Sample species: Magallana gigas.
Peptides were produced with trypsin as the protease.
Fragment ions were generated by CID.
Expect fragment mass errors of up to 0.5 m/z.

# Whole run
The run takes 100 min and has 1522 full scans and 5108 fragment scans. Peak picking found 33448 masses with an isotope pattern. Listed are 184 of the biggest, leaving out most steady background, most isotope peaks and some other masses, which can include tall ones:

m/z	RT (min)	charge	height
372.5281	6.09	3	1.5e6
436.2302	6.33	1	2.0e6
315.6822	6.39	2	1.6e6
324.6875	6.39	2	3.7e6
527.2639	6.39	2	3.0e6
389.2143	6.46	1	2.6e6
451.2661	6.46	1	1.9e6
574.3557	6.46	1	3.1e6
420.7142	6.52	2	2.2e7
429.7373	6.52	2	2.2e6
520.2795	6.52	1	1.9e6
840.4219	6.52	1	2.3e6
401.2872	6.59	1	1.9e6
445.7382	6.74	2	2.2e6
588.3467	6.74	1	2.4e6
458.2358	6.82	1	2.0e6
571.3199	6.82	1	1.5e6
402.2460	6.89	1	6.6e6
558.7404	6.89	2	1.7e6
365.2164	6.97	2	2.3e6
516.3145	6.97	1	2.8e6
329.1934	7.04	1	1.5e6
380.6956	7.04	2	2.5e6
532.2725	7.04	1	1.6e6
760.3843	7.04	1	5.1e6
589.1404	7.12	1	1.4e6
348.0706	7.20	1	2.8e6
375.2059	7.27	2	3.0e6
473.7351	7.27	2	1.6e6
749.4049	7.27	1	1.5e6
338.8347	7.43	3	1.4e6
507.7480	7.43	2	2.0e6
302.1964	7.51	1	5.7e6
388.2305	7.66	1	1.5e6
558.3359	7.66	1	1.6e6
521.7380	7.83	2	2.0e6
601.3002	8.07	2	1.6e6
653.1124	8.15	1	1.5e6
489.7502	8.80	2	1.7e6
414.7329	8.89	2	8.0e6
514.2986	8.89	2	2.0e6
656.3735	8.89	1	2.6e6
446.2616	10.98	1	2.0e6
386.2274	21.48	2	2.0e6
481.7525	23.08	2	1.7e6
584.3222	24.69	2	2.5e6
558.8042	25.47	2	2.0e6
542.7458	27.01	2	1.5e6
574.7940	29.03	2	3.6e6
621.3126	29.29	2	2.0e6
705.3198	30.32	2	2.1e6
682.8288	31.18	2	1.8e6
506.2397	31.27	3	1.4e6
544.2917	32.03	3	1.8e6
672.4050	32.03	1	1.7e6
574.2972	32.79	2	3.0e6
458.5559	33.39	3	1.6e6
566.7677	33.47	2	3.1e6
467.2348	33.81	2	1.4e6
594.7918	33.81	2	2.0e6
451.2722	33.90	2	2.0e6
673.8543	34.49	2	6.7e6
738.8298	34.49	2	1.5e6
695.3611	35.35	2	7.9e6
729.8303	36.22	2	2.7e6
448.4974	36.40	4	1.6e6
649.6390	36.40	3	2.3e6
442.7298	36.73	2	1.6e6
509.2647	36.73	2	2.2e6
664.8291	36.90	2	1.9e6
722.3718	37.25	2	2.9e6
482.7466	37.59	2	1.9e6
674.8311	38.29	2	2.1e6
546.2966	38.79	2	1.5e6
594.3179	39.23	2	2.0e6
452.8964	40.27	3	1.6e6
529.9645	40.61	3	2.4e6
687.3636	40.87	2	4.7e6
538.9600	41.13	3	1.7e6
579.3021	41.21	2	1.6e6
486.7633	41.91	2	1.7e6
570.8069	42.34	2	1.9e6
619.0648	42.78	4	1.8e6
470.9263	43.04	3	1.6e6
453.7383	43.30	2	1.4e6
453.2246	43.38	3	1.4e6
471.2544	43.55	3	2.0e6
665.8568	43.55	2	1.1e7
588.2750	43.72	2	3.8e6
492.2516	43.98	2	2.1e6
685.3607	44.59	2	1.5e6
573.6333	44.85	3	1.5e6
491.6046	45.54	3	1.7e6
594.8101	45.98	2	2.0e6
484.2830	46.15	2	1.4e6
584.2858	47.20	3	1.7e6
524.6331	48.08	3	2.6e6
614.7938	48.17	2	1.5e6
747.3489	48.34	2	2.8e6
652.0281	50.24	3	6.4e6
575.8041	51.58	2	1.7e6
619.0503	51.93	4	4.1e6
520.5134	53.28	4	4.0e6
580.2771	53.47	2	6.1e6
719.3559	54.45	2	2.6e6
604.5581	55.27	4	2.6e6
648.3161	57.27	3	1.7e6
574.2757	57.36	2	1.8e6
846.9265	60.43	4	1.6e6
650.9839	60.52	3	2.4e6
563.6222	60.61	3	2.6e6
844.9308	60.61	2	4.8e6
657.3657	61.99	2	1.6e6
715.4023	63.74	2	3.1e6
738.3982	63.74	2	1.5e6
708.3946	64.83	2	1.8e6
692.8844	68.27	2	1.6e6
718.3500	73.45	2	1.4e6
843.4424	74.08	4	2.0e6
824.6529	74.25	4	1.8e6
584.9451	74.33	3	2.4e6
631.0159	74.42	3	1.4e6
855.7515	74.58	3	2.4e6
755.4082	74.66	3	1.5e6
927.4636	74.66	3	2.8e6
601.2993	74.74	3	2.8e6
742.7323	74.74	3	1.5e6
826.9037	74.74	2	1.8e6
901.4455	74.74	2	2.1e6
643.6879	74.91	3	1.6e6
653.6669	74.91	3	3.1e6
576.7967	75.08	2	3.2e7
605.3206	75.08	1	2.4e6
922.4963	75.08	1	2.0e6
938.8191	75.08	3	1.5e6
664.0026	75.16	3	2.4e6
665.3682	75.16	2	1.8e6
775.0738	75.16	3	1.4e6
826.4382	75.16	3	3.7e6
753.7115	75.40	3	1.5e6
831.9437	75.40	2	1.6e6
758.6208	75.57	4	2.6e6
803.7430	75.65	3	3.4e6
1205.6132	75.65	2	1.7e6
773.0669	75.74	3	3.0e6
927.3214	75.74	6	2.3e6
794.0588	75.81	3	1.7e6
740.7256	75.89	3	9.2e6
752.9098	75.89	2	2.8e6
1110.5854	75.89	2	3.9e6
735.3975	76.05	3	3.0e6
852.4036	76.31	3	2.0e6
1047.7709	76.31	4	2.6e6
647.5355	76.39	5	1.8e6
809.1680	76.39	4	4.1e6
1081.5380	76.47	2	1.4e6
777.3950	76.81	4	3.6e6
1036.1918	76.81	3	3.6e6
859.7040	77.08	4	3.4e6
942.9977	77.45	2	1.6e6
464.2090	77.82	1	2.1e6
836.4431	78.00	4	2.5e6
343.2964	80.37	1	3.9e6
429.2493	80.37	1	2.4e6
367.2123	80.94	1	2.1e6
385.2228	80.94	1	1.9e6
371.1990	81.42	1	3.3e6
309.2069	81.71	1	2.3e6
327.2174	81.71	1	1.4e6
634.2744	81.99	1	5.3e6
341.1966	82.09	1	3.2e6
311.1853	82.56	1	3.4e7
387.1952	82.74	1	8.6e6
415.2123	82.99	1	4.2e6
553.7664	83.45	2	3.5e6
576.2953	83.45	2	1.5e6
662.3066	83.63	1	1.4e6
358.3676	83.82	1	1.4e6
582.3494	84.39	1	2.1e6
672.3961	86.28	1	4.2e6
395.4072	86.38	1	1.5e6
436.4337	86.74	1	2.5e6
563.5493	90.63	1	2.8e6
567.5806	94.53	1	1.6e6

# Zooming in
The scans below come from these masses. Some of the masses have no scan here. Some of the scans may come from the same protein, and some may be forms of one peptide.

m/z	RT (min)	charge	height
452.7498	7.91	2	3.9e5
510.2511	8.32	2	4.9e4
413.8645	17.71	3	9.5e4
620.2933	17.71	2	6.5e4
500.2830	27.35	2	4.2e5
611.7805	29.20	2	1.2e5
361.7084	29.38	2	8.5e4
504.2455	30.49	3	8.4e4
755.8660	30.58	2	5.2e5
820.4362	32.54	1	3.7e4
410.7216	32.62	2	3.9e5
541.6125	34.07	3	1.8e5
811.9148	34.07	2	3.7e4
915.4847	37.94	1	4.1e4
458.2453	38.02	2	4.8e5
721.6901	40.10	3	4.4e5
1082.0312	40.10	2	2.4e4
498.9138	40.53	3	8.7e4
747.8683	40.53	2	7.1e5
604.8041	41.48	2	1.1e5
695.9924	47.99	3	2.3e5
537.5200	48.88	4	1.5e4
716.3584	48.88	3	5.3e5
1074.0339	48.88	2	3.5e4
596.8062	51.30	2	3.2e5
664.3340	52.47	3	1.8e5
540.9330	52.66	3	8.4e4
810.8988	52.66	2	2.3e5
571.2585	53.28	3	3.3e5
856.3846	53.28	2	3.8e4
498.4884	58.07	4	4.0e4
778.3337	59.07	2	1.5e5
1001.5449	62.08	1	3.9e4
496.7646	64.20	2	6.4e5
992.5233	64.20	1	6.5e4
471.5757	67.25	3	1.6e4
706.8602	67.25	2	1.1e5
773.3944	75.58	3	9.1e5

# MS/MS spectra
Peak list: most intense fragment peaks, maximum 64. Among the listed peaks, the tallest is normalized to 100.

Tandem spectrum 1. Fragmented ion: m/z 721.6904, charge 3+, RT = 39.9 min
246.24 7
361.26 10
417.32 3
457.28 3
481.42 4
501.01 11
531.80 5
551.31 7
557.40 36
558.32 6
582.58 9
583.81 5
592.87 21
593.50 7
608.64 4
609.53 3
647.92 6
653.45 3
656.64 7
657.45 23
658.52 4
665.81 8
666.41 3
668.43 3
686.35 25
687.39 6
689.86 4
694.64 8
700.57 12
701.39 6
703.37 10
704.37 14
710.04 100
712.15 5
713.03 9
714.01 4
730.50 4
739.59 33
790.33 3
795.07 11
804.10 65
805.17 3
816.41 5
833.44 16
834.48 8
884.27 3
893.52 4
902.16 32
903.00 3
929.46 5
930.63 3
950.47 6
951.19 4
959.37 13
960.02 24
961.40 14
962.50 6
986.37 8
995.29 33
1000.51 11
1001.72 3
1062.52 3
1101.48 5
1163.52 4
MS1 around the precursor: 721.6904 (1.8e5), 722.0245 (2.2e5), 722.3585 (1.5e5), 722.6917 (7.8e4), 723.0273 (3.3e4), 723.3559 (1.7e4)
Peaks accounted for: 246.24 -> y2 +AR, 361.26 -> y3 +D, 557.40 -> y5 +PV, 686.35 -> y6 +E, 833.44 -> y7 +M(ox), 417.32 -> y7++, 961.40 -> y8 +Q, 1062.52 -> y9 +T, 531.80 -> y9++, 1163.52 -> y10 +T, 582.58 -> y10++, 457.28 -> b4, 653.45 -> b6 +PV, 929.46 -> b8 +YL, 1000.51 -> b9 +A, 501.01 -> b9++, 551.31 -> b10++ +T, 739.59 -> b13++ +TQM(ox), 804.10 -> b14++ +E, 902.16 -> b16++ +PV, 959.37 -> b17++ +D, 995.29 -> b18++ +A, 668.43 -> y6-H2O, 592.87 -> b11-H2O++, 795.07 -> b14-H2O++, 558.32 -> y5 isotope, 687.39 -> y6 isotope, 834.48 -> y7 isotope, 930.63 -> b8 isotope, 962.50 -> y8 isotope
Ranked matches:
  RGDQPVYLATTQM(ox)EPVDAR - firm, 99%

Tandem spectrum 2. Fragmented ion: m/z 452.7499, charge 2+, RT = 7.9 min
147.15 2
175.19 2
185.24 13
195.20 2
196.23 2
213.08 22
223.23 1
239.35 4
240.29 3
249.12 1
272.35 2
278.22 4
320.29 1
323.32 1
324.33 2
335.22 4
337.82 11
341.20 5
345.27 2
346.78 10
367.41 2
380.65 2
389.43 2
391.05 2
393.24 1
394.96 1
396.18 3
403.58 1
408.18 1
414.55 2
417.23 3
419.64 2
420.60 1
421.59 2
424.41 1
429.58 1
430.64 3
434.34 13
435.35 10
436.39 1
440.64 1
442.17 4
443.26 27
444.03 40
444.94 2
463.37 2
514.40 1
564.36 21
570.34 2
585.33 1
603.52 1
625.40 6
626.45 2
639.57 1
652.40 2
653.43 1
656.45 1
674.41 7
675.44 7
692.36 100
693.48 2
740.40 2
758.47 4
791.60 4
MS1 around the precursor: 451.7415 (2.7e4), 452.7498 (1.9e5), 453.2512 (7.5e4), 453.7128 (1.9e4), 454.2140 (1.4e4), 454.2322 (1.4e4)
Peaks accounted for: 147.15 -> y1 +K, 278.22 -> y2 +M, 335.22 -> y3 +G, 564.36 -> y5 +TQ, 692.36 -> y6 +Q, 346.78 -> y6++, 396.18 -> y7++ +V, 213.08 -> b2 +IV, 341.20 -> b3 +Q, 442.17 -> b4 +T, 758.47 -> b7 +QGM, 674.41 -> y6-H2O, 675.44 -> y6-NH3, 337.82 -> y6-H2O++, 740.40 -> b7-H2O, 185.24 -> a2, 444.03 -> precursor-H2O++, 693.48 -> y6 isotope
Ranked matches:
  IVQTQGMK - firm, 99%

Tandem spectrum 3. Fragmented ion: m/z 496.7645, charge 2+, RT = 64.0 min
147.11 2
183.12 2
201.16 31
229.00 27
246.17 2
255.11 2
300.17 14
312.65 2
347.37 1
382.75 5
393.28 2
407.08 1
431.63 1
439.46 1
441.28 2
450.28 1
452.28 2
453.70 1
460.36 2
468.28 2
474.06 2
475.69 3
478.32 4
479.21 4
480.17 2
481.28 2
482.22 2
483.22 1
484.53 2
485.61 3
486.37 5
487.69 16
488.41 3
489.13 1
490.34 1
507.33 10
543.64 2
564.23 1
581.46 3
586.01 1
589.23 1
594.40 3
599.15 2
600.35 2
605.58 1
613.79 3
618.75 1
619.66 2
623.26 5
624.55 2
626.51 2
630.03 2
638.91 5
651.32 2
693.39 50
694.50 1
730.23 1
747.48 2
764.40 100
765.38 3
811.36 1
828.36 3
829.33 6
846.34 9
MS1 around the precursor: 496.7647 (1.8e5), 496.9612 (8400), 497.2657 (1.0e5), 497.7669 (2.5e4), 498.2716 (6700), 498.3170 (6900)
Peaks accounted for: 147.11 -> y1 +K, 393.28 -> y3 +FV, 507.33 -> y4 +N, 693.39 -> y5 +W, 764.40 -> y6 +A, 382.75 -> y6++, 229.00 -> b2 +DL, 300.17 -> b3 +A, 486.37 -> b4 +W, 846.34 -> b7 +NFV, 468.28 -> b4-H2O, 828.36 -> b7-H2O, 829.33 -> b7-NH3, 201.16 -> a2, 487.69 -> precursor-H2O++, 694.50 -> y5 isotope, 765.38 -> y6 isotope
Ranked matches:
  DLAWNFVK - firm, 99%

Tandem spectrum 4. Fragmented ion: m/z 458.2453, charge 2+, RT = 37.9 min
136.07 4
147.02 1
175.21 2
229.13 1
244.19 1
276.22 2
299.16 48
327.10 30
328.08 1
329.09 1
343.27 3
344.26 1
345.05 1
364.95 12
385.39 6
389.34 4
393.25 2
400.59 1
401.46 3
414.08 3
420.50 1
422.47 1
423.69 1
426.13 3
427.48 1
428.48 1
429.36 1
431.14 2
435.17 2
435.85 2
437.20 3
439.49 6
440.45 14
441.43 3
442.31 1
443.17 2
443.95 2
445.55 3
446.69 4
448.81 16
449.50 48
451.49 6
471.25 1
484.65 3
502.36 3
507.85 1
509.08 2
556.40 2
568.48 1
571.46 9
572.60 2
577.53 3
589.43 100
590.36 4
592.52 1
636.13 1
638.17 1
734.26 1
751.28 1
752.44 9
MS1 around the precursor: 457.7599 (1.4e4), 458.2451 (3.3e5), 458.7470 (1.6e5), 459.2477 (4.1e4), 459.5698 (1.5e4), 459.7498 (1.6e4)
Peaks accounted for: 389.34 -> y3 +IEK, 502.36 -> y4 +I, 589.43 -> y5 +S, 752.44 -> y6 +Y, 327.10 -> b2 +YY, 414.08 -> b3 +S, 571.46 -> y5-H2O, 299.16 -> a2, 449.50 -> precursor-H2O++, 572.60 -> y5-H2O isotope, 590.36 -> y5 isotope
Ranked matches:
  YYSIIEK - firm, 99%

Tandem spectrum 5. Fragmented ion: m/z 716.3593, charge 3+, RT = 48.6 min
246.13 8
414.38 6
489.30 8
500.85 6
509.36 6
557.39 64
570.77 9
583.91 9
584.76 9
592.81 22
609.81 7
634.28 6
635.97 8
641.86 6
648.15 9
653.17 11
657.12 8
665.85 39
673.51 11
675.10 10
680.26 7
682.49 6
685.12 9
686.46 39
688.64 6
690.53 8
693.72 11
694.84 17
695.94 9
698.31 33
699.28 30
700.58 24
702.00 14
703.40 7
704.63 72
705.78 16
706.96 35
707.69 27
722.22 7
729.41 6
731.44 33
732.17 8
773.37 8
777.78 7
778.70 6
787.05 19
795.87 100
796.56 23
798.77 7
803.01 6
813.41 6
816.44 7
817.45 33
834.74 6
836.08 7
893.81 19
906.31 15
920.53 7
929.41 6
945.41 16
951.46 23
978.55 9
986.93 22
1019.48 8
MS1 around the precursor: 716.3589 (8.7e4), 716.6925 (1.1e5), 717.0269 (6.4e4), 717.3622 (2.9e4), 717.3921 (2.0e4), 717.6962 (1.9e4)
Relative to scan 1, the neutral mass is about 15.99 Da lighter. Shared peaks include scan 1's b8, b9++, y2, y5 and y6. Shifted by that mass, divided by the ion's charge: scan 1's b13++ to 731.44, b14++ to 795.87, b16++ to 893.81, b17++ to 951.46, y7 to 817.45.
Peaks accounted for: 246.13 -> y2 +AR, 557.39 -> y5 +PVD, 686.46 -> y6 +E, 817.45 -> y7 +M, 945.41 -> y8 +Q, 609.81 -> y11++ +ATT, 816.44 -> b7, 929.41 -> b8 +L, 500.85 -> b9++ +A, 665.85 -> b12++ +TTQ, 731.44 -> b13++ +M, 795.87 -> b14++ +E, 893.81 -> b16++ +PV, 951.46 -> b17++ +D, 657.12 -> b12-H2O++, 787.05 -> b14-H2O++, 986.93 -> b18++ or y18-H2O++
Ranked matches:
  RGDQPVYLATTQMEPVDAR - firm, 99%

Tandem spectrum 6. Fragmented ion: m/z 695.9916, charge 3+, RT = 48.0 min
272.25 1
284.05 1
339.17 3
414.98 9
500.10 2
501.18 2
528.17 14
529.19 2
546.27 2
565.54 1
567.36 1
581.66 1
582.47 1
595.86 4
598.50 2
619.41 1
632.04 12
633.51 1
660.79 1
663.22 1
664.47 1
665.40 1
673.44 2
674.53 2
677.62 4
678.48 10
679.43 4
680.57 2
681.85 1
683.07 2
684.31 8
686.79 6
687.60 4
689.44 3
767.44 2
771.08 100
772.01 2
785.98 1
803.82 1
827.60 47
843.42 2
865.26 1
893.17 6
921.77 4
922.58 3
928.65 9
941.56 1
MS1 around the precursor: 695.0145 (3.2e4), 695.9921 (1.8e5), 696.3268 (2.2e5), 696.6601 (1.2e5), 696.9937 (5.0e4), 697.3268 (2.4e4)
Peaks accounted for: 632.04 -> y11++, 689.44 -> y12++ +D, 771.08 -> y13++ +Y, 827.60 -> y14++ +L, 893.17 -> y15++ +M, 595.86 -> y15+++, 928.65 -> y16++ +A, 414.98 -> b4-H2O, 528.17 -> b5-H2O or y4-NH3
Ranked matches:
  ETAMLYDPVMSSESNKQR - good, 90%

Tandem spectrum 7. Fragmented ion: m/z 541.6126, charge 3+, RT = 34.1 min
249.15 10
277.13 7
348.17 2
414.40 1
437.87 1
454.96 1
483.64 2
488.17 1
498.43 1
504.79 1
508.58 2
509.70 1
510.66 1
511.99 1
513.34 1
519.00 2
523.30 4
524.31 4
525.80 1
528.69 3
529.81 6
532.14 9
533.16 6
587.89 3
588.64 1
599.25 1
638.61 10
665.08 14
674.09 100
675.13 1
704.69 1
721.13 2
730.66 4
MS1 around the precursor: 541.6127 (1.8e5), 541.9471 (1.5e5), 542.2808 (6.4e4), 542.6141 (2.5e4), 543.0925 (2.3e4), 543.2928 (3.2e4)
Peaks accounted for: 587.89 -> y10++, 638.61 -> y11++ +T, 674.09 -> y12++ +A, 277.13 -> b2 +YL, 665.08 -> y12-H2O++, 532.14 -> b5-H2O, 249.15 -> a2
Ranked matches:
  YLATTQMEPVDARK - good, 90%

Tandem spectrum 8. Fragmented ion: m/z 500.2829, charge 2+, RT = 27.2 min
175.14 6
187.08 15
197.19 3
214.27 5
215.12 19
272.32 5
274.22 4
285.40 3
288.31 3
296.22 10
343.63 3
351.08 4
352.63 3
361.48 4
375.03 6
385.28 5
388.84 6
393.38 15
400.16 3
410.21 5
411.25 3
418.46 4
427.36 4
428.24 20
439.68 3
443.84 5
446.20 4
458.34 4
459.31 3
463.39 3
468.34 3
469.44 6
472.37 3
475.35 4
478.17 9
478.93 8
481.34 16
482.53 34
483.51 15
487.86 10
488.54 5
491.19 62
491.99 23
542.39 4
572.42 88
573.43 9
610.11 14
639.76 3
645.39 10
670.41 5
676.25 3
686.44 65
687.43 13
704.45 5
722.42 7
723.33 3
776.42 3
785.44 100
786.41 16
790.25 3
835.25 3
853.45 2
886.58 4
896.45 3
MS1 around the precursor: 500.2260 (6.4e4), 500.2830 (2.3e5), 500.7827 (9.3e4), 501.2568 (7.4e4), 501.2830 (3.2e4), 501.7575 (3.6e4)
Peaks accounted for: 175.14 -> y1 +R, 274.22 -> y2 +V, 475.35 -> y4 +NS, 572.42 -> y5 +P, 686.44 -> y6 +N, 785.44 -> y7 +V, 393.38 -> y7++, 886.58 -> y8 +T, 215.12 -> b2 +LT, 428.24 -> b4 +VN, 458.34 -> y4-NH3, 197.19 -> b2-H2O, 296.22 -> b3-H2O, 410.21 -> b4-H2O, 187.08 -> a2, 491.19 -> precursor-H2O++, 573.43 -> y5 isotope, 687.43 -> y6 isotope, 786.41 -> y7 isotope
Ranked matches:
  LTVNPNSVR - firm, 99%

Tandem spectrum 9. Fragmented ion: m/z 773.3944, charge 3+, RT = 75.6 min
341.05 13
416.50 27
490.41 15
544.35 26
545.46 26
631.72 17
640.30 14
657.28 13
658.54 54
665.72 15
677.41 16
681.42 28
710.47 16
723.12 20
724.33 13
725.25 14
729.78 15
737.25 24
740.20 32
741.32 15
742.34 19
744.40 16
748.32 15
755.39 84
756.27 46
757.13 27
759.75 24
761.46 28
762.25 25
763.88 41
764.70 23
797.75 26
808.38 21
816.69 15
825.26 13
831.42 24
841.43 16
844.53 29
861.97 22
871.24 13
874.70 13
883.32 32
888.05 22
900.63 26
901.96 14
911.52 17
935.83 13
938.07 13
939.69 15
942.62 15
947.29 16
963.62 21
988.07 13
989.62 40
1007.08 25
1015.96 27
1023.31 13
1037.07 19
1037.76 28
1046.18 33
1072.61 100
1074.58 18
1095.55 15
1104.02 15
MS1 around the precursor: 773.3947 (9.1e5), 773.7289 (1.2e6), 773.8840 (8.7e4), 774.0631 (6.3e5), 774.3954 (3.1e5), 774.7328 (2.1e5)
Peaks accounted for: 416.50 -> y3 +QLR, 544.35 -> y4 +Q, 900.63 -> y7 +QDL, 740.20 -> y12++, 797.75 -> y13++ +D, 989.62 -> y17++, 1046.18 -> y18++ +L, 1074.58 -> b10, 831.42 -> b15++, 888.05 -> b16++ +L, 1072.61 -> b19++ +QQL
Ranked matches:
  NLLN(deam)GVLDSFNTEQDLQQLR - tentative, 50%
  NLLNGVLDSFN(deam)TEQDLQQLR - speculative, 20%
Positional isomers that this scan does not fully resolve.

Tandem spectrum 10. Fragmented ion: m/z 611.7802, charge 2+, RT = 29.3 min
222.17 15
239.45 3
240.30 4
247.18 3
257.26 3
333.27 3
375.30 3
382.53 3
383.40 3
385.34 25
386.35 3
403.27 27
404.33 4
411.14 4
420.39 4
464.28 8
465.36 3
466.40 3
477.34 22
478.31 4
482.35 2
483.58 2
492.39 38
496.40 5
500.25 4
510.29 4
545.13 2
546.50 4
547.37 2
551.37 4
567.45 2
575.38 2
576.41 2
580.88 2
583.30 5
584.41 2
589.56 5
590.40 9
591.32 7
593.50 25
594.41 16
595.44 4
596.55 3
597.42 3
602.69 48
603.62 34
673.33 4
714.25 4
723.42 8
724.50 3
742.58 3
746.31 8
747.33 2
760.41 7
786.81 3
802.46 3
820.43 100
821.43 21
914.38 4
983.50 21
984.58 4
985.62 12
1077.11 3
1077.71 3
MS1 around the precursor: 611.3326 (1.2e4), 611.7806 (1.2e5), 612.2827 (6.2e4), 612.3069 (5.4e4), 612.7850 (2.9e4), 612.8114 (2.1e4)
Peaks accounted for: 333.27 -> y3 +GTR, 420.39 -> y4 +S, 477.34 -> y5 +G, 723.42 -> y7 +DM, 820.43 -> y8 +P, 983.50 -> y9 +Y, 492.39 -> y9++, 240.30 -> b2 +(pyro)-QK, 403.27 -> b3 +Y, 500.25 -> b4 +P, 746.31 -> b6 +DM, 590.40 -> y6-H2O, 802.46 -> y8-H2O, 222.17 -> b2-H2O, 385.34 -> b3-H2O, 482.35 -> b4-H2O, 597.42 -> b5-H2O, 375.30 -> a3, 602.69 -> precursor-H2O++, 404.33 -> b3 isotope, 478.31 -> y5 isotope, 724.50 -> y7 isotope, 747.33 -> b6 isotope, 821.43 -> y8 isotope, 984.58 -> y9 isotope
Ranked matches:
  (pyro)-QKYPDMGSGTR - firm, 99%

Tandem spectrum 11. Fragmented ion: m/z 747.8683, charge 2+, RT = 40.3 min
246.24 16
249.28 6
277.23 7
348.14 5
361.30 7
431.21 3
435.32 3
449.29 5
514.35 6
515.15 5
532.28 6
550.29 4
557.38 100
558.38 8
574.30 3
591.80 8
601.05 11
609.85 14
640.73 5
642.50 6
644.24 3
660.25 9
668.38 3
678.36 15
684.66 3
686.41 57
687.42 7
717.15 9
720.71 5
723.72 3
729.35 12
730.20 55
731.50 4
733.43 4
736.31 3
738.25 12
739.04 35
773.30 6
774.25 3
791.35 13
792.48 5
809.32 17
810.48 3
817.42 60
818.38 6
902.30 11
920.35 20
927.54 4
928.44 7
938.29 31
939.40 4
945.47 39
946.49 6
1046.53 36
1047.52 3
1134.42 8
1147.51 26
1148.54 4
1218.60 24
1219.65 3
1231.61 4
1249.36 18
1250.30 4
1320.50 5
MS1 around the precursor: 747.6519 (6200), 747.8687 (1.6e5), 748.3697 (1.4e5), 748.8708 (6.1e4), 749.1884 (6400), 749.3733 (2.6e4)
Compared with scan 7, the neutral mass is about 128.09 Da lighter. Shared peaks include scan 7's b2. Shifted by that mass, divided by the ion's charge: that scan's y11++ to 574.30 (y10++ here), y12++ to 609.85 (y11++ here).
Peaks accounted for: 246.24 -> y2 +AR, 361.30 -> y3 +D, 557.38 -> y5 +PV, 686.41 -> y6 +E, 817.42 -> y7 +M, 945.47 -> y8 +Q, 1046.53 -> y9 +T, 1147.51 -> y10 +T, 574.30 -> y10++, 1218.60 -> y11 +A, 609.85 -> y11++, 277.23 -> b2 +YL, 348.14 -> b3 +A, 449.29 -> b4 +T, 550.29 -> b5 +T, 678.36 -> b6 +Q, 809.32 -> b7 +M, 938.29 -> b8 +E, 1134.42 -> b10 +PV, 1320.50 -> b12 +DA, 668.38 -> y6-H2O, 927.54 -> y8-H2O, 928.44 -> y8-NH3, 601.05 -> y11-H2O++, 431.21 -> b4-H2O, 532.28 -> b5-H2O, 660.25 -> b6-H2O, 791.35 -> b7-H2O, 920.35 -> b8-H2O, 1231.61 -> b11-H2O, 249.28 -> a2, 739.04 -> precursor-H2O++, 558.38 -> y5 isotope, 687.42 -> y6 isotope, 810.48 -> b7 isotope, 818.38 -> y7 isotope, 939.40 -> b8 isotope, 946.49 -> y8 isotope, 1047.52 -> y9 isotope, 1148.54 -> y10 isotope, 1219.65 -> y11 isotope
Ranked matches:
  YLATTQMEPVDAR - firm, 99%

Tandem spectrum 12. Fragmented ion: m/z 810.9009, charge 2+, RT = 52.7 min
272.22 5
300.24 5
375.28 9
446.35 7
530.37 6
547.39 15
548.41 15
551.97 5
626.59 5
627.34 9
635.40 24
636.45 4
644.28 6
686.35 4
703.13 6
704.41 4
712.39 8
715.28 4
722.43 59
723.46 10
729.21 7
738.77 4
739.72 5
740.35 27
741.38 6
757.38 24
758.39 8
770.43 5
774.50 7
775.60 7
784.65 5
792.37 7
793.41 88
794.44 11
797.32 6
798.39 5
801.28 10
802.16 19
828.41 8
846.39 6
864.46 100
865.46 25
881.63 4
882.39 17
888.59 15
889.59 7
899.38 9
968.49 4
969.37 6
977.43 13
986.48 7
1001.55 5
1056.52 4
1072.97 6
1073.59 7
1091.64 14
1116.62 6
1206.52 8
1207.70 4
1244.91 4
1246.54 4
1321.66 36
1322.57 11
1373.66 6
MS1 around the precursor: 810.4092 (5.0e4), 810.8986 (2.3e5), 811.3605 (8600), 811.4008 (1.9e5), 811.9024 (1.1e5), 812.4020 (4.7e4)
Peaks accounted for: 548.41 -> y6, 635.40 -> y7 +S, 722.43 -> y8 +S, 793.41 -> y9 +A, 864.46 -> y10 +A, 977.43 -> y11 +I, 1091.64 -> y12 +N, 1206.52 -> y13 +D, 1321.66 -> y14 +D, 300.24 -> b2 +WL, 644.28 -> b5 +DDN, 757.38 -> b6 +I, 828.41 -> b7 +A, 899.38 -> b8 +A, 986.48 -> b9 +S, 704.41 -> y8-H2O, 846.39 -> y10-H2O, 627.34 -> b5-NH3, 740.35 -> b6-NH3, 882.39 -> b8-NH3, 968.49 -> b9-H2O, 969.37 -> b9-NH3, 1056.52 -> b10-NH3, 272.22 -> a2, 802.16 -> precursor-H2O++, 636.45 -> y7 isotope, 723.46 -> y8 isotope, 741.38 -> b6-NH3 isotope, 758.39 -> b6 isotope, 794.44 -> y9 isotope, 865.46 -> y10 isotope, 1207.70 -> y13 isotope, 1322.57 -> y14 isotope
Ranked matches:
  WLDDNIAASSGGSSLK - firm, 99%

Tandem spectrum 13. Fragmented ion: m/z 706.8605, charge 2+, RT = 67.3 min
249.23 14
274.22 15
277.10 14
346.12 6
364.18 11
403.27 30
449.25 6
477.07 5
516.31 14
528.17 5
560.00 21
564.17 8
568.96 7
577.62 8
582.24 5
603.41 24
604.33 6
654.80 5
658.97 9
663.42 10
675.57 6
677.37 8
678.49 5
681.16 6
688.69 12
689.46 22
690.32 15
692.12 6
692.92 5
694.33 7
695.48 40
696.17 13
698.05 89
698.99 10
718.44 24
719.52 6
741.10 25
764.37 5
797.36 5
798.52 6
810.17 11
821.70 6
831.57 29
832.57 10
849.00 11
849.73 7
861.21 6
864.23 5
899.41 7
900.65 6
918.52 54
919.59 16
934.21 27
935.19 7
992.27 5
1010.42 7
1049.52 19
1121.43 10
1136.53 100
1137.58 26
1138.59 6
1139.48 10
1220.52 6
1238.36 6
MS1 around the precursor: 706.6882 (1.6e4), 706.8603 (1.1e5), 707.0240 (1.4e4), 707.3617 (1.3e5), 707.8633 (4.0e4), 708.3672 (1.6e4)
Peaks accounted for: 274.22 -> y2 +VR, 403.27 -> y3 +E, 516.31 -> y4 +L, 603.41 -> y5 +S, 718.44 -> y6 +D, 831.57 -> y7 +L, 1049.52 -> y9 +M(ox)A, 1136.53 -> y10 +S, 568.96 -> y10++, 277.10 -> b2 +YL, 364.18 -> b3 +S, 582.24 -> b5 +M(ox)A, 695.48 -> b6 +L, 1010.42 -> b9 +DSL, 1139.48 -> b10 +E, 560.00 -> y10-H2O++, 346.12 -> b3-H2O, 564.17 -> b5-H2O, 677.37 -> b6-H2O, 1220.52 -> b11-H2O, 249.23 -> a2, 698.05 -> precursor-H2O++, 604.33 -> y5 isotope, 719.52 -> y6 isotope, 832.57 -> y7 isotope, 1137.58 -> y10 isotope
Ranked matches:
  YLSM(ox)ALDSLEVR - firm, 99%

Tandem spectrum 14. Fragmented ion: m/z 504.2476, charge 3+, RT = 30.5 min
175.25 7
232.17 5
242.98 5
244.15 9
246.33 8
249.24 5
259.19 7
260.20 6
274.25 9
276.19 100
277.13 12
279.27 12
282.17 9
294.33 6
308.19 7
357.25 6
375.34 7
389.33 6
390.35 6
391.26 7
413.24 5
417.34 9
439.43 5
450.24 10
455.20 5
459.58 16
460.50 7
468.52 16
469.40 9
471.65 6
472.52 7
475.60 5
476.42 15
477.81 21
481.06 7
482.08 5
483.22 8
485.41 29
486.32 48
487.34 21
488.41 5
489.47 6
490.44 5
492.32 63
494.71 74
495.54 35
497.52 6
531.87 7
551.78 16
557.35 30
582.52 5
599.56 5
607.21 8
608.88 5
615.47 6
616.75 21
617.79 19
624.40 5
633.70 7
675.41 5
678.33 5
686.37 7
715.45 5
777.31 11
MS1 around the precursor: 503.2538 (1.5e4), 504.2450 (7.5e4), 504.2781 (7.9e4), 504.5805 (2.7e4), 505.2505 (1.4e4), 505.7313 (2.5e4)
Compared with scan 11, this peptide measures about 16.00 Da heavier. Shared peaks include scan 11's b6, y5 and y6.
Peaks accounted for: 175.25 -> y1 +R, 557.35 -> y5, 279.27 -> y5++, 686.37 -> y6 +E, 417.34 -> y7++ +M(ox), 531.87 -> y9++ +TQ, 678.33 -> b6, 477.81 -> b8++ +M(ox)E, 259.19 -> b2-H2O, 249.24 -> a2
Ranked matches:
  YLATTQM(ox)EPVDAR - good, 90%

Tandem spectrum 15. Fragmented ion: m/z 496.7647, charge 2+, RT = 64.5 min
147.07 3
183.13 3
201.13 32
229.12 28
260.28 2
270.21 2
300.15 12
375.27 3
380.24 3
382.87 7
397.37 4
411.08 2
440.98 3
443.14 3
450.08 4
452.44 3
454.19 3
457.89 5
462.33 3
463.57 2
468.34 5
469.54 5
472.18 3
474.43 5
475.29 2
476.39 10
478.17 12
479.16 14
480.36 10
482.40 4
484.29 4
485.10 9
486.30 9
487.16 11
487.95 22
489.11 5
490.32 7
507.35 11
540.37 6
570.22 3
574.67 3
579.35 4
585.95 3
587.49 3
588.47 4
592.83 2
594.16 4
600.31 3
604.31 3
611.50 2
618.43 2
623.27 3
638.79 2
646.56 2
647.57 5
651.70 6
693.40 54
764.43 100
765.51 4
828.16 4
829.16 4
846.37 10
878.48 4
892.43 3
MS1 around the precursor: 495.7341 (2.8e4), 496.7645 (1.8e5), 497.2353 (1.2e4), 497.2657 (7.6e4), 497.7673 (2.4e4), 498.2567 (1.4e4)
Same precursor as scan 3. Shared peaks include scan 3's b2, b3, b4, b7, y1, y4, y5 and y6.
Peaks accounted for: 147.07 -> y1 +K, 507.35 -> y4 +NFV, 693.40 -> y5 +W, 764.43 -> y6 +A, 229.12 -> b2 +DL, 300.15 -> b3 +A, 486.30 -> b4 +W, 600.31 -> b5 +N, 846.37 -> b7 +FV, 375.27 -> y3-H2O, 490.32 -> y4-NH3, 201.13 -> a2, 487.95 -> precursor-H2O++, 765.51 -> y6 isotope
Ranked matches:
  DLAWNFVK - firm, 99%

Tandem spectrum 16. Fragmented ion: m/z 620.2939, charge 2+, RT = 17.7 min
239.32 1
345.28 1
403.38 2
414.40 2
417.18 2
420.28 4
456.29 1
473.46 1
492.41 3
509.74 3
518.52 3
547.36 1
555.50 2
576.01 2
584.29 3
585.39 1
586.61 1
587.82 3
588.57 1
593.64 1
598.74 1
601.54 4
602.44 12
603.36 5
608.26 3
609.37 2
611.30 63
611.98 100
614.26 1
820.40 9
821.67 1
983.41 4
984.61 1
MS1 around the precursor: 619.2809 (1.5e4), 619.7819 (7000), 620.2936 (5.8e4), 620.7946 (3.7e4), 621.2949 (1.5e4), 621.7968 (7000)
Peaks accounted for: 608.26 -> y6, 983.41 -> y9 +YPD, 492.41 -> y9++, 820.40 -> y8 or b7, 611.30 -> precursor-H2O++, 609.37 -> y6 isotope, 984.61 -> y9 isotope
Ranked matches:
  QKYPDMGSGTR - firm, 98%

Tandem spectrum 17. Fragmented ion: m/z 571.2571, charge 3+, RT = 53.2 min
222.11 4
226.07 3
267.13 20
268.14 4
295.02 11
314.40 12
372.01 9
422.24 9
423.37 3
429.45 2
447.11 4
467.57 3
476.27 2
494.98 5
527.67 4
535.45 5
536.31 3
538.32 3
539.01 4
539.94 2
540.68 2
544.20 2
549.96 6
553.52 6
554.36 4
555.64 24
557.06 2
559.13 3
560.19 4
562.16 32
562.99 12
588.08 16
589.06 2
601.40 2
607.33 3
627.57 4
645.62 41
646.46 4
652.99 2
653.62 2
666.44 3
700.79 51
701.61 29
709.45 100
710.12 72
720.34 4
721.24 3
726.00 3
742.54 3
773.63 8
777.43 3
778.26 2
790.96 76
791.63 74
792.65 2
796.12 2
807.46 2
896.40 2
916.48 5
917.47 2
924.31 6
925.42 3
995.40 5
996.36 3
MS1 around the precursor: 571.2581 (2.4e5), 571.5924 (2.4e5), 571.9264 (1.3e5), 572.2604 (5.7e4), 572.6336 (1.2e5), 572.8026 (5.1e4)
Peaks accounted for: 314.40 -> y5++, 742.54 -> y6 +D, 372.01 -> y6++, 494.98 -> y8++ +MD, 588.08 -> y9++ +W, 645.62 -> y10++ +D, 709.45 -> y11++ +Q, 790.96 -> y12++ +Y, 295.02 -> b2 +MY, 538.32 -> b4 +QD, 267.13 -> a2
Ranked matches:
  MYQDWMDDPINKR - firm, 99%

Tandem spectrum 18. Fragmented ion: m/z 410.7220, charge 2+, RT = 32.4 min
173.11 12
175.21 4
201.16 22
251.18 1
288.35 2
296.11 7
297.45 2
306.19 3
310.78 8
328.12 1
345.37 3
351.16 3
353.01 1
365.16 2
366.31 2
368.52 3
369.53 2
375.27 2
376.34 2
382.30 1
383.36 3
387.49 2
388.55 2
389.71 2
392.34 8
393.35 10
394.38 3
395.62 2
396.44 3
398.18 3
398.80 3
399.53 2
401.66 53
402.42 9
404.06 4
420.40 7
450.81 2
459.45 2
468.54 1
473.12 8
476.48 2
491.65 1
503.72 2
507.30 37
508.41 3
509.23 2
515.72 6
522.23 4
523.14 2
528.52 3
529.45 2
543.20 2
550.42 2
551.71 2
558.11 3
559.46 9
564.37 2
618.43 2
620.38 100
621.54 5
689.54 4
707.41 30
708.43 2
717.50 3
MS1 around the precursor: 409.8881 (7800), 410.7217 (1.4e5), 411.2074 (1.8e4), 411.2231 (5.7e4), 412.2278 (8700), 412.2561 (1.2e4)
Peaks accounted for: 175.21 -> y1 +R, 306.19 -> y2 +M, 420.40 -> y3 +N, 507.30 -> y4 +S, 620.38 -> y5 +L, 310.78 -> y5++, 707.41 -> y6 +S, 201.16 -> b2 +IS, 383.36 -> b4-H2O, 173.11 -> a2, 618.43 -> a6, 401.66 -> precursor-H2O++, 508.41 -> y4 isotope, 621.54 -> y5 isotope, 708.43 -> y6 isotope
Ranked matches:
  ISLSNMR - firm, 99%

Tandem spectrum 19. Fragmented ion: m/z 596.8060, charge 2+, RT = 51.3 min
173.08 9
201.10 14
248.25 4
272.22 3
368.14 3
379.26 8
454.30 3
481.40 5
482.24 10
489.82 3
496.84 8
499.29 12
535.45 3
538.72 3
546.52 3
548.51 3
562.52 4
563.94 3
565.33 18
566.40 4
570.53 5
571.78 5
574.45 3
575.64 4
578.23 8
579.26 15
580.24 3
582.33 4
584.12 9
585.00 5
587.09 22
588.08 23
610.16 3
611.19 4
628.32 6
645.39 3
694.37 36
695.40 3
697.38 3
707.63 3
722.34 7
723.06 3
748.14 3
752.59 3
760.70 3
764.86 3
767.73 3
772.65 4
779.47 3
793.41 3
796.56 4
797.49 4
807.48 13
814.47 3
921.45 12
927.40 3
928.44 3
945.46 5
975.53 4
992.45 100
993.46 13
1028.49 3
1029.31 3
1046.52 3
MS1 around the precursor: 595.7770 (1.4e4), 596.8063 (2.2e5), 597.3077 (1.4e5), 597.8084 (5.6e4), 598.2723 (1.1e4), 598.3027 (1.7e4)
Peaks accounted for: 248.25 -> y2 +TK, 379.26 -> y3 +M, 565.33 -> y4 +W, 694.37 -> y5 +E, 807.48 -> y6 +I, 921.45 -> y7 +N, 992.45 -> y8 +A, 201.10 -> b2 +TV, 272.22 -> b3 +A, 499.29 -> b5 +NI, 628.32 -> b6 +E, 814.47 -> b7 +W, 945.46 -> b8 +M, 1046.52 -> b9 +T, 975.53 -> y8-NH3, 368.14 -> b4-H2O, 482.24 -> b5-NH3, 927.40 -> b8-H2O, 1028.49 -> b9-H2O, 173.08 -> a2, 588.08 -> precursor-H2O++, 566.40 -> y4 isotope, 695.40 -> y5 isotope, 993.46 -> y8 isotope
Ranked matches:
  TVANIEWMTK - firm, 99%

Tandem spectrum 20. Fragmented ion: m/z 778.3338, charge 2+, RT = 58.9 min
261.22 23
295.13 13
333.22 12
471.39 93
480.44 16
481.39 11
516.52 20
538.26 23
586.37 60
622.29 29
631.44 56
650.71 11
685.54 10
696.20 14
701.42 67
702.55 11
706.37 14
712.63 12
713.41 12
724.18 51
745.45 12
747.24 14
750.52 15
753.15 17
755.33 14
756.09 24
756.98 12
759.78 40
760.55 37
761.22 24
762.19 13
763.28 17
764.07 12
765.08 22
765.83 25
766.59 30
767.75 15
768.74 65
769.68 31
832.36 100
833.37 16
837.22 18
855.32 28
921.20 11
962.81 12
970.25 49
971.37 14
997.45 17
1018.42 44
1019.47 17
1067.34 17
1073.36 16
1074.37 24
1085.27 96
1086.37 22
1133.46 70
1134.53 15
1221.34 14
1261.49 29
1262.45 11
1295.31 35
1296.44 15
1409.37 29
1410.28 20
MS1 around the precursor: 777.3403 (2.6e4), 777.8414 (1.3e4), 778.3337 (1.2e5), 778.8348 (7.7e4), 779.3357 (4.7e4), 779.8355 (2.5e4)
Against scan 17, the neutral mass is about 156.10 Da lighter. Shared peaks include scan 17's b2 and b4. Moved by the same mass, divided by the ion's charge: scan 17's y6 to 586.37 (y5 here), y11++ to 631.44 (y10++ here).
Peaks accounted for: 261.22 -> y2 +NK, 471.39 -> y4 +PI, 586.37 -> y5 +D, 701.42 -> y6 +D, 832.36 -> y7 +M, 1018.42 -> y8 +W, 1133.46 -> y9 +D, 1261.49 -> y10 +Q, 631.44 -> y10++, 295.13 -> b2 +MY, 538.26 -> b4 +QD, 724.18 -> b5 +W, 855.32 -> b6 +M, 970.25 -> b7 +D, 1085.27 -> b8 +D, 1295.31 -> b10 +PI, 1409.37 -> b11 +N, 706.37 -> b5-H2O, 837.22 -> b6-H2O, 1067.34 -> b8-H2O, 696.20 -> a5, 702.55 -> y6 isotope, 833.37 -> y7 isotope, 971.37 -> b7 isotope, 1019.47 -> y8 isotope, 1086.37 -> b8 isotope, 1134.53 -> y9 isotope, 1262.45 -> y10 isotope, 1296.44 -> b10 isotope, 1410.28 -> b11 isotope
Ranked matches:
  MYQDWMDDPINK - firm, 99%

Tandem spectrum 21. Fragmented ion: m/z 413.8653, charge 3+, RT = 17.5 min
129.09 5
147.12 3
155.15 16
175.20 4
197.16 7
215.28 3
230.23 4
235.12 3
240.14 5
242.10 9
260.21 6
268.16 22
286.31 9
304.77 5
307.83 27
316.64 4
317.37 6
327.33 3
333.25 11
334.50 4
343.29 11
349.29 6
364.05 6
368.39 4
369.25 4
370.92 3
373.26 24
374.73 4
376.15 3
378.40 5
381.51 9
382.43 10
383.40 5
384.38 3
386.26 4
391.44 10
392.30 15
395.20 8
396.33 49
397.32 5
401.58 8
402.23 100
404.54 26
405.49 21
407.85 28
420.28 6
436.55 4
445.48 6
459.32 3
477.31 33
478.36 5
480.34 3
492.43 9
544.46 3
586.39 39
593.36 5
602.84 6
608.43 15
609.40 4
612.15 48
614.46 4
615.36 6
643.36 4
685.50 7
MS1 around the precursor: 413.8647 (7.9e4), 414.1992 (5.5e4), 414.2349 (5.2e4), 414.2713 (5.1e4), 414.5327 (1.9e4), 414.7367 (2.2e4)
Compared with scan 10, this peptide measures about 17.03 Da heavier. The peaks in common include scan 10's y3, y5 and y9++.
Peaks accounted for: 175.20 -> y1 +R, 333.25 -> y3 +GT, 477.31 -> y5 +GS, 608.43 -> y6 +M, 304.77 -> y6++, 492.43 -> y9++ +YPD, 382.43 -> b6++, 307.83 -> b5-H2O++, 373.26 -> b6-H2O++, 392.30 -> a3, 478.36 -> y5 isotope, 609.40 -> y6 isotope
Ranked matches:
  QKYPDMGSGTR - firm, 98%

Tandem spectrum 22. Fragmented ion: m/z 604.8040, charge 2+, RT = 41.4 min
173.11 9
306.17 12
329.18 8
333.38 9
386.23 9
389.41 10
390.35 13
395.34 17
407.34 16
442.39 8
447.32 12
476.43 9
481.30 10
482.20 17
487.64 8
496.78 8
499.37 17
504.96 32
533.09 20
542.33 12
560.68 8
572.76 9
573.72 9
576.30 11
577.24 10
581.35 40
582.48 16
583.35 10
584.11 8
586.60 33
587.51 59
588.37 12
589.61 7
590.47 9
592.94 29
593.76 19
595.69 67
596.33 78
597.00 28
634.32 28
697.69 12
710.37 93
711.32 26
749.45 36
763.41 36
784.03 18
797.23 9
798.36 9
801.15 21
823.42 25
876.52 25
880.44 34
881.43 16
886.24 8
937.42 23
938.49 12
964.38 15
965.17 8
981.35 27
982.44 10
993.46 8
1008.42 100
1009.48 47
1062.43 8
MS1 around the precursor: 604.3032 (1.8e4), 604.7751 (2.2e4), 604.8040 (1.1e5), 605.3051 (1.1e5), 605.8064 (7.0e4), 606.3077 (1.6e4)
Relative to scan 19, the neutral mass is about 16.00 Da heavier. Shared peaks include scan 19's b5. Moved by the same mass: scan 19's b9 to 1062.43, y3 to 395.34, y4 to 581.35, y5 to 710.37, y6 to 823.42.
Peaks accounted for: 395.34 -> y3 +M(ox)TK, 581.35 -> y4 +W, 710.37 -> y5 +E, 823.42 -> y6 +I, 937.42 -> y7 +N, 1008.42 -> y8 +A, 504.96 -> y8++, 386.23 -> b4, 499.37 -> b5 +I, 1062.43 -> b9, 481.30 -> b5-H2O, 482.20 -> b5-NH3, 173.11 -> a2, 595.69 -> precursor-H2O++, 582.48 -> y4 isotope, 711.32 -> y5 isotope, 938.49 -> y7 isotope, 1009.48 -> y8 isotope
Ranked matches:
  TVANIEWM(ox)TK - firm, 99%

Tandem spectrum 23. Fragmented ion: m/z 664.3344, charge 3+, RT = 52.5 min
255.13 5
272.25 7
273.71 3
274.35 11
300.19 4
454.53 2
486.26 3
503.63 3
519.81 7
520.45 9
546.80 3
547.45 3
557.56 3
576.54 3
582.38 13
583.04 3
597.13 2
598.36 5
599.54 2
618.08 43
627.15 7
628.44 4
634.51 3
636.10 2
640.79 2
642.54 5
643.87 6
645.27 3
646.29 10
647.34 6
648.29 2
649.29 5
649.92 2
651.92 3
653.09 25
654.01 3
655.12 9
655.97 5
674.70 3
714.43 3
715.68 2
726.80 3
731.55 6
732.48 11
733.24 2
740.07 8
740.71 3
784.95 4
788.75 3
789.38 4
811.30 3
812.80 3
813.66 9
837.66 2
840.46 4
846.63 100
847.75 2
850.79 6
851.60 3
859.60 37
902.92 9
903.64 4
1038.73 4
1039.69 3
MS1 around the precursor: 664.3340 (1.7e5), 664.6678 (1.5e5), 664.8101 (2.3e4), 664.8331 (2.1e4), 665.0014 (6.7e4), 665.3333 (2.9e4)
Peaks accounted for: 274.35 -> y2 +VR, 546.80 -> y11++, 582.38 -> y12++ +A, 618.08 -> y13++ +A, 731.55 -> y15++ +NI, 846.63 -> y17++ +DD, 902.92 -> y18++ +L, 300.19 -> b2 +WL, 859.60 -> b17++, 520.45 -> y16-H2O+++, 272.25 -> a2
Ranked matches:
  WLDDNIAASSGGSSLKDVR - firm, 99%

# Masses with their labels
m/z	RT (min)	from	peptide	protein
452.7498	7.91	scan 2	IVQTQGMK	Aminopeptidase N (A0A8W8MFB7)
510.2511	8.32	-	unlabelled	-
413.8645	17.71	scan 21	QKYPDMGSGTR	Aminopeptidase N (A0A8W8MFB7)
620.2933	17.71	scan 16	QKYPDMGSGTR	Aminopeptidase N (A0A8W8MFB7)
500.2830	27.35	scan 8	LTVNPNSVR	Aminopeptidase N (A0A8W8MFB7)
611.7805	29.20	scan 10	(pyro)-QKYPDMGSGTR	Aminopeptidase N (A0A8W8MFB7)
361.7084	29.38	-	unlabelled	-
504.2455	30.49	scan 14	YLATTQM(ox)EPVDAR	Aminopeptidase N (A0A8W8MFB7)
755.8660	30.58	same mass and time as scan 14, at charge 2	YLATTQM(ox)EPVDAR	Aminopeptidase N (A0A8W8MFB7)
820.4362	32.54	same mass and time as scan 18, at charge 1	ISLSNMR	Aminopeptidase N (A0A8W8MFB7)
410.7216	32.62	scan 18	ISLSNMR	Aminopeptidase N (A0A8W8MFB7)
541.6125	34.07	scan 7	YLATTQMEPVDARK	Aminopeptidase N (A0A8W8MFB7)
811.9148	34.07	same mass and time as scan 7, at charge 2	YLATTQMEPVDARK	Aminopeptidase N (A0A8W8MFB7)
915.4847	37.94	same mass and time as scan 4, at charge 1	YYSIIEK	Aminopeptidase N (A0A8W8MFB7)
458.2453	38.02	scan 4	YYSIIEK	Aminopeptidase N (A0A8W8MFB7)
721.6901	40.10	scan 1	RGDQPVYLATTQM(ox)EPVDAR	Aminopeptidase N (A0A8W8MFB7)
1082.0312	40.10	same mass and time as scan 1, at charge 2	RGDQPVYLATTQM(ox)EPVDAR	Aminopeptidase N (A0A8W8MFB7)
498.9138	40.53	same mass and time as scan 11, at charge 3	YLATTQMEPVDAR	Aminopeptidase N (A0A8W8MFB7)
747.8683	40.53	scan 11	YLATTQMEPVDAR	Aminopeptidase N (A0A8W8MFB7)
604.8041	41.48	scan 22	TVANIEWM(ox)TK	Aminopeptidase N (A0A8W8MFB7)
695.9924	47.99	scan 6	ETAMLYDPVMSSESNKQR	Aminopeptidase N (A0A8W8MFB7)
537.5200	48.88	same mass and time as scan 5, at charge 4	RGDQPVYLATTQMEPVDAR	Aminopeptidase N (A0A8W8MFB7)
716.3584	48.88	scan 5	RGDQPVYLATTQMEPVDAR	Aminopeptidase N (A0A8W8MFB7)
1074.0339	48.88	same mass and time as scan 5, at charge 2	RGDQPVYLATTQMEPVDAR	Aminopeptidase N (A0A8W8MFB7)
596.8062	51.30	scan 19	TVANIEWMTK	Aminopeptidase N (A0A8W8MFB7)
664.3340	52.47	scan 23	WLDDNIAASSGGSSLKDVR	Aminopeptidase N (A0A8W8MFB7)
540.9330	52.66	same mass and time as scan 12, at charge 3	WLDDNIAASSGGSSLK	Aminopeptidase N (A0A8W8MFB7)
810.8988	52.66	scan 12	WLDDNIAASSGGSSLK	Aminopeptidase N (A0A8W8MFB7)
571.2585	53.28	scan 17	MYQDWMDDPINKR	Aminopeptidase N (A0A8W8MFB7)
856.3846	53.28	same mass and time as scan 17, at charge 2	MYQDWMDDPINKR	Aminopeptidase N (A0A8W8MFB7)
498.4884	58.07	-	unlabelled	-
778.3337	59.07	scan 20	MYQDWMDDPINK	Aminopeptidase N (A0A8W8MFB7)
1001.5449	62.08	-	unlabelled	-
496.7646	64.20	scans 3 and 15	DLAWNFVK	Aminopeptidase N (A0A8W8MFB7)
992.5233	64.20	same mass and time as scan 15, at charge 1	DLAWNFVK	Aminopeptidase N (A0A8W8MFB7)
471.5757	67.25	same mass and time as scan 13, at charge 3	YLSM(ox)ALDSLEVR	Aminopeptidase N (A0A8W8MFB7)
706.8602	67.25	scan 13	YLSM(ox)ALDSLEVR	Aminopeptidase N (A0A8W8MFB7)
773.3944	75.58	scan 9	NLLN(deam)GVLDSFNTEQDLQQLR (uncertain)	Aminopeptidase N (A0A8W8MFB7), if the peptide is right

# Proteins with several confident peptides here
- Scans 1, 2, 3, 4, 5, 6, 7, 8, 10, 11, 12, 13, 14, 15, 16, 17, 18, 19, 20, 21, 22 and 23: 16 peptides of Aminopeptidase N (A0A8W8MFB7, Magallana gigas). These scans cover residues 1710-1722, 1779-1790, 1809-1816, 1858-1868, 1877-1912, 1964-1972, 1981-1988, 2034-2053, 2078-2084 and 2193-2210 of its 3686 residues. Scan 9 may belong here too.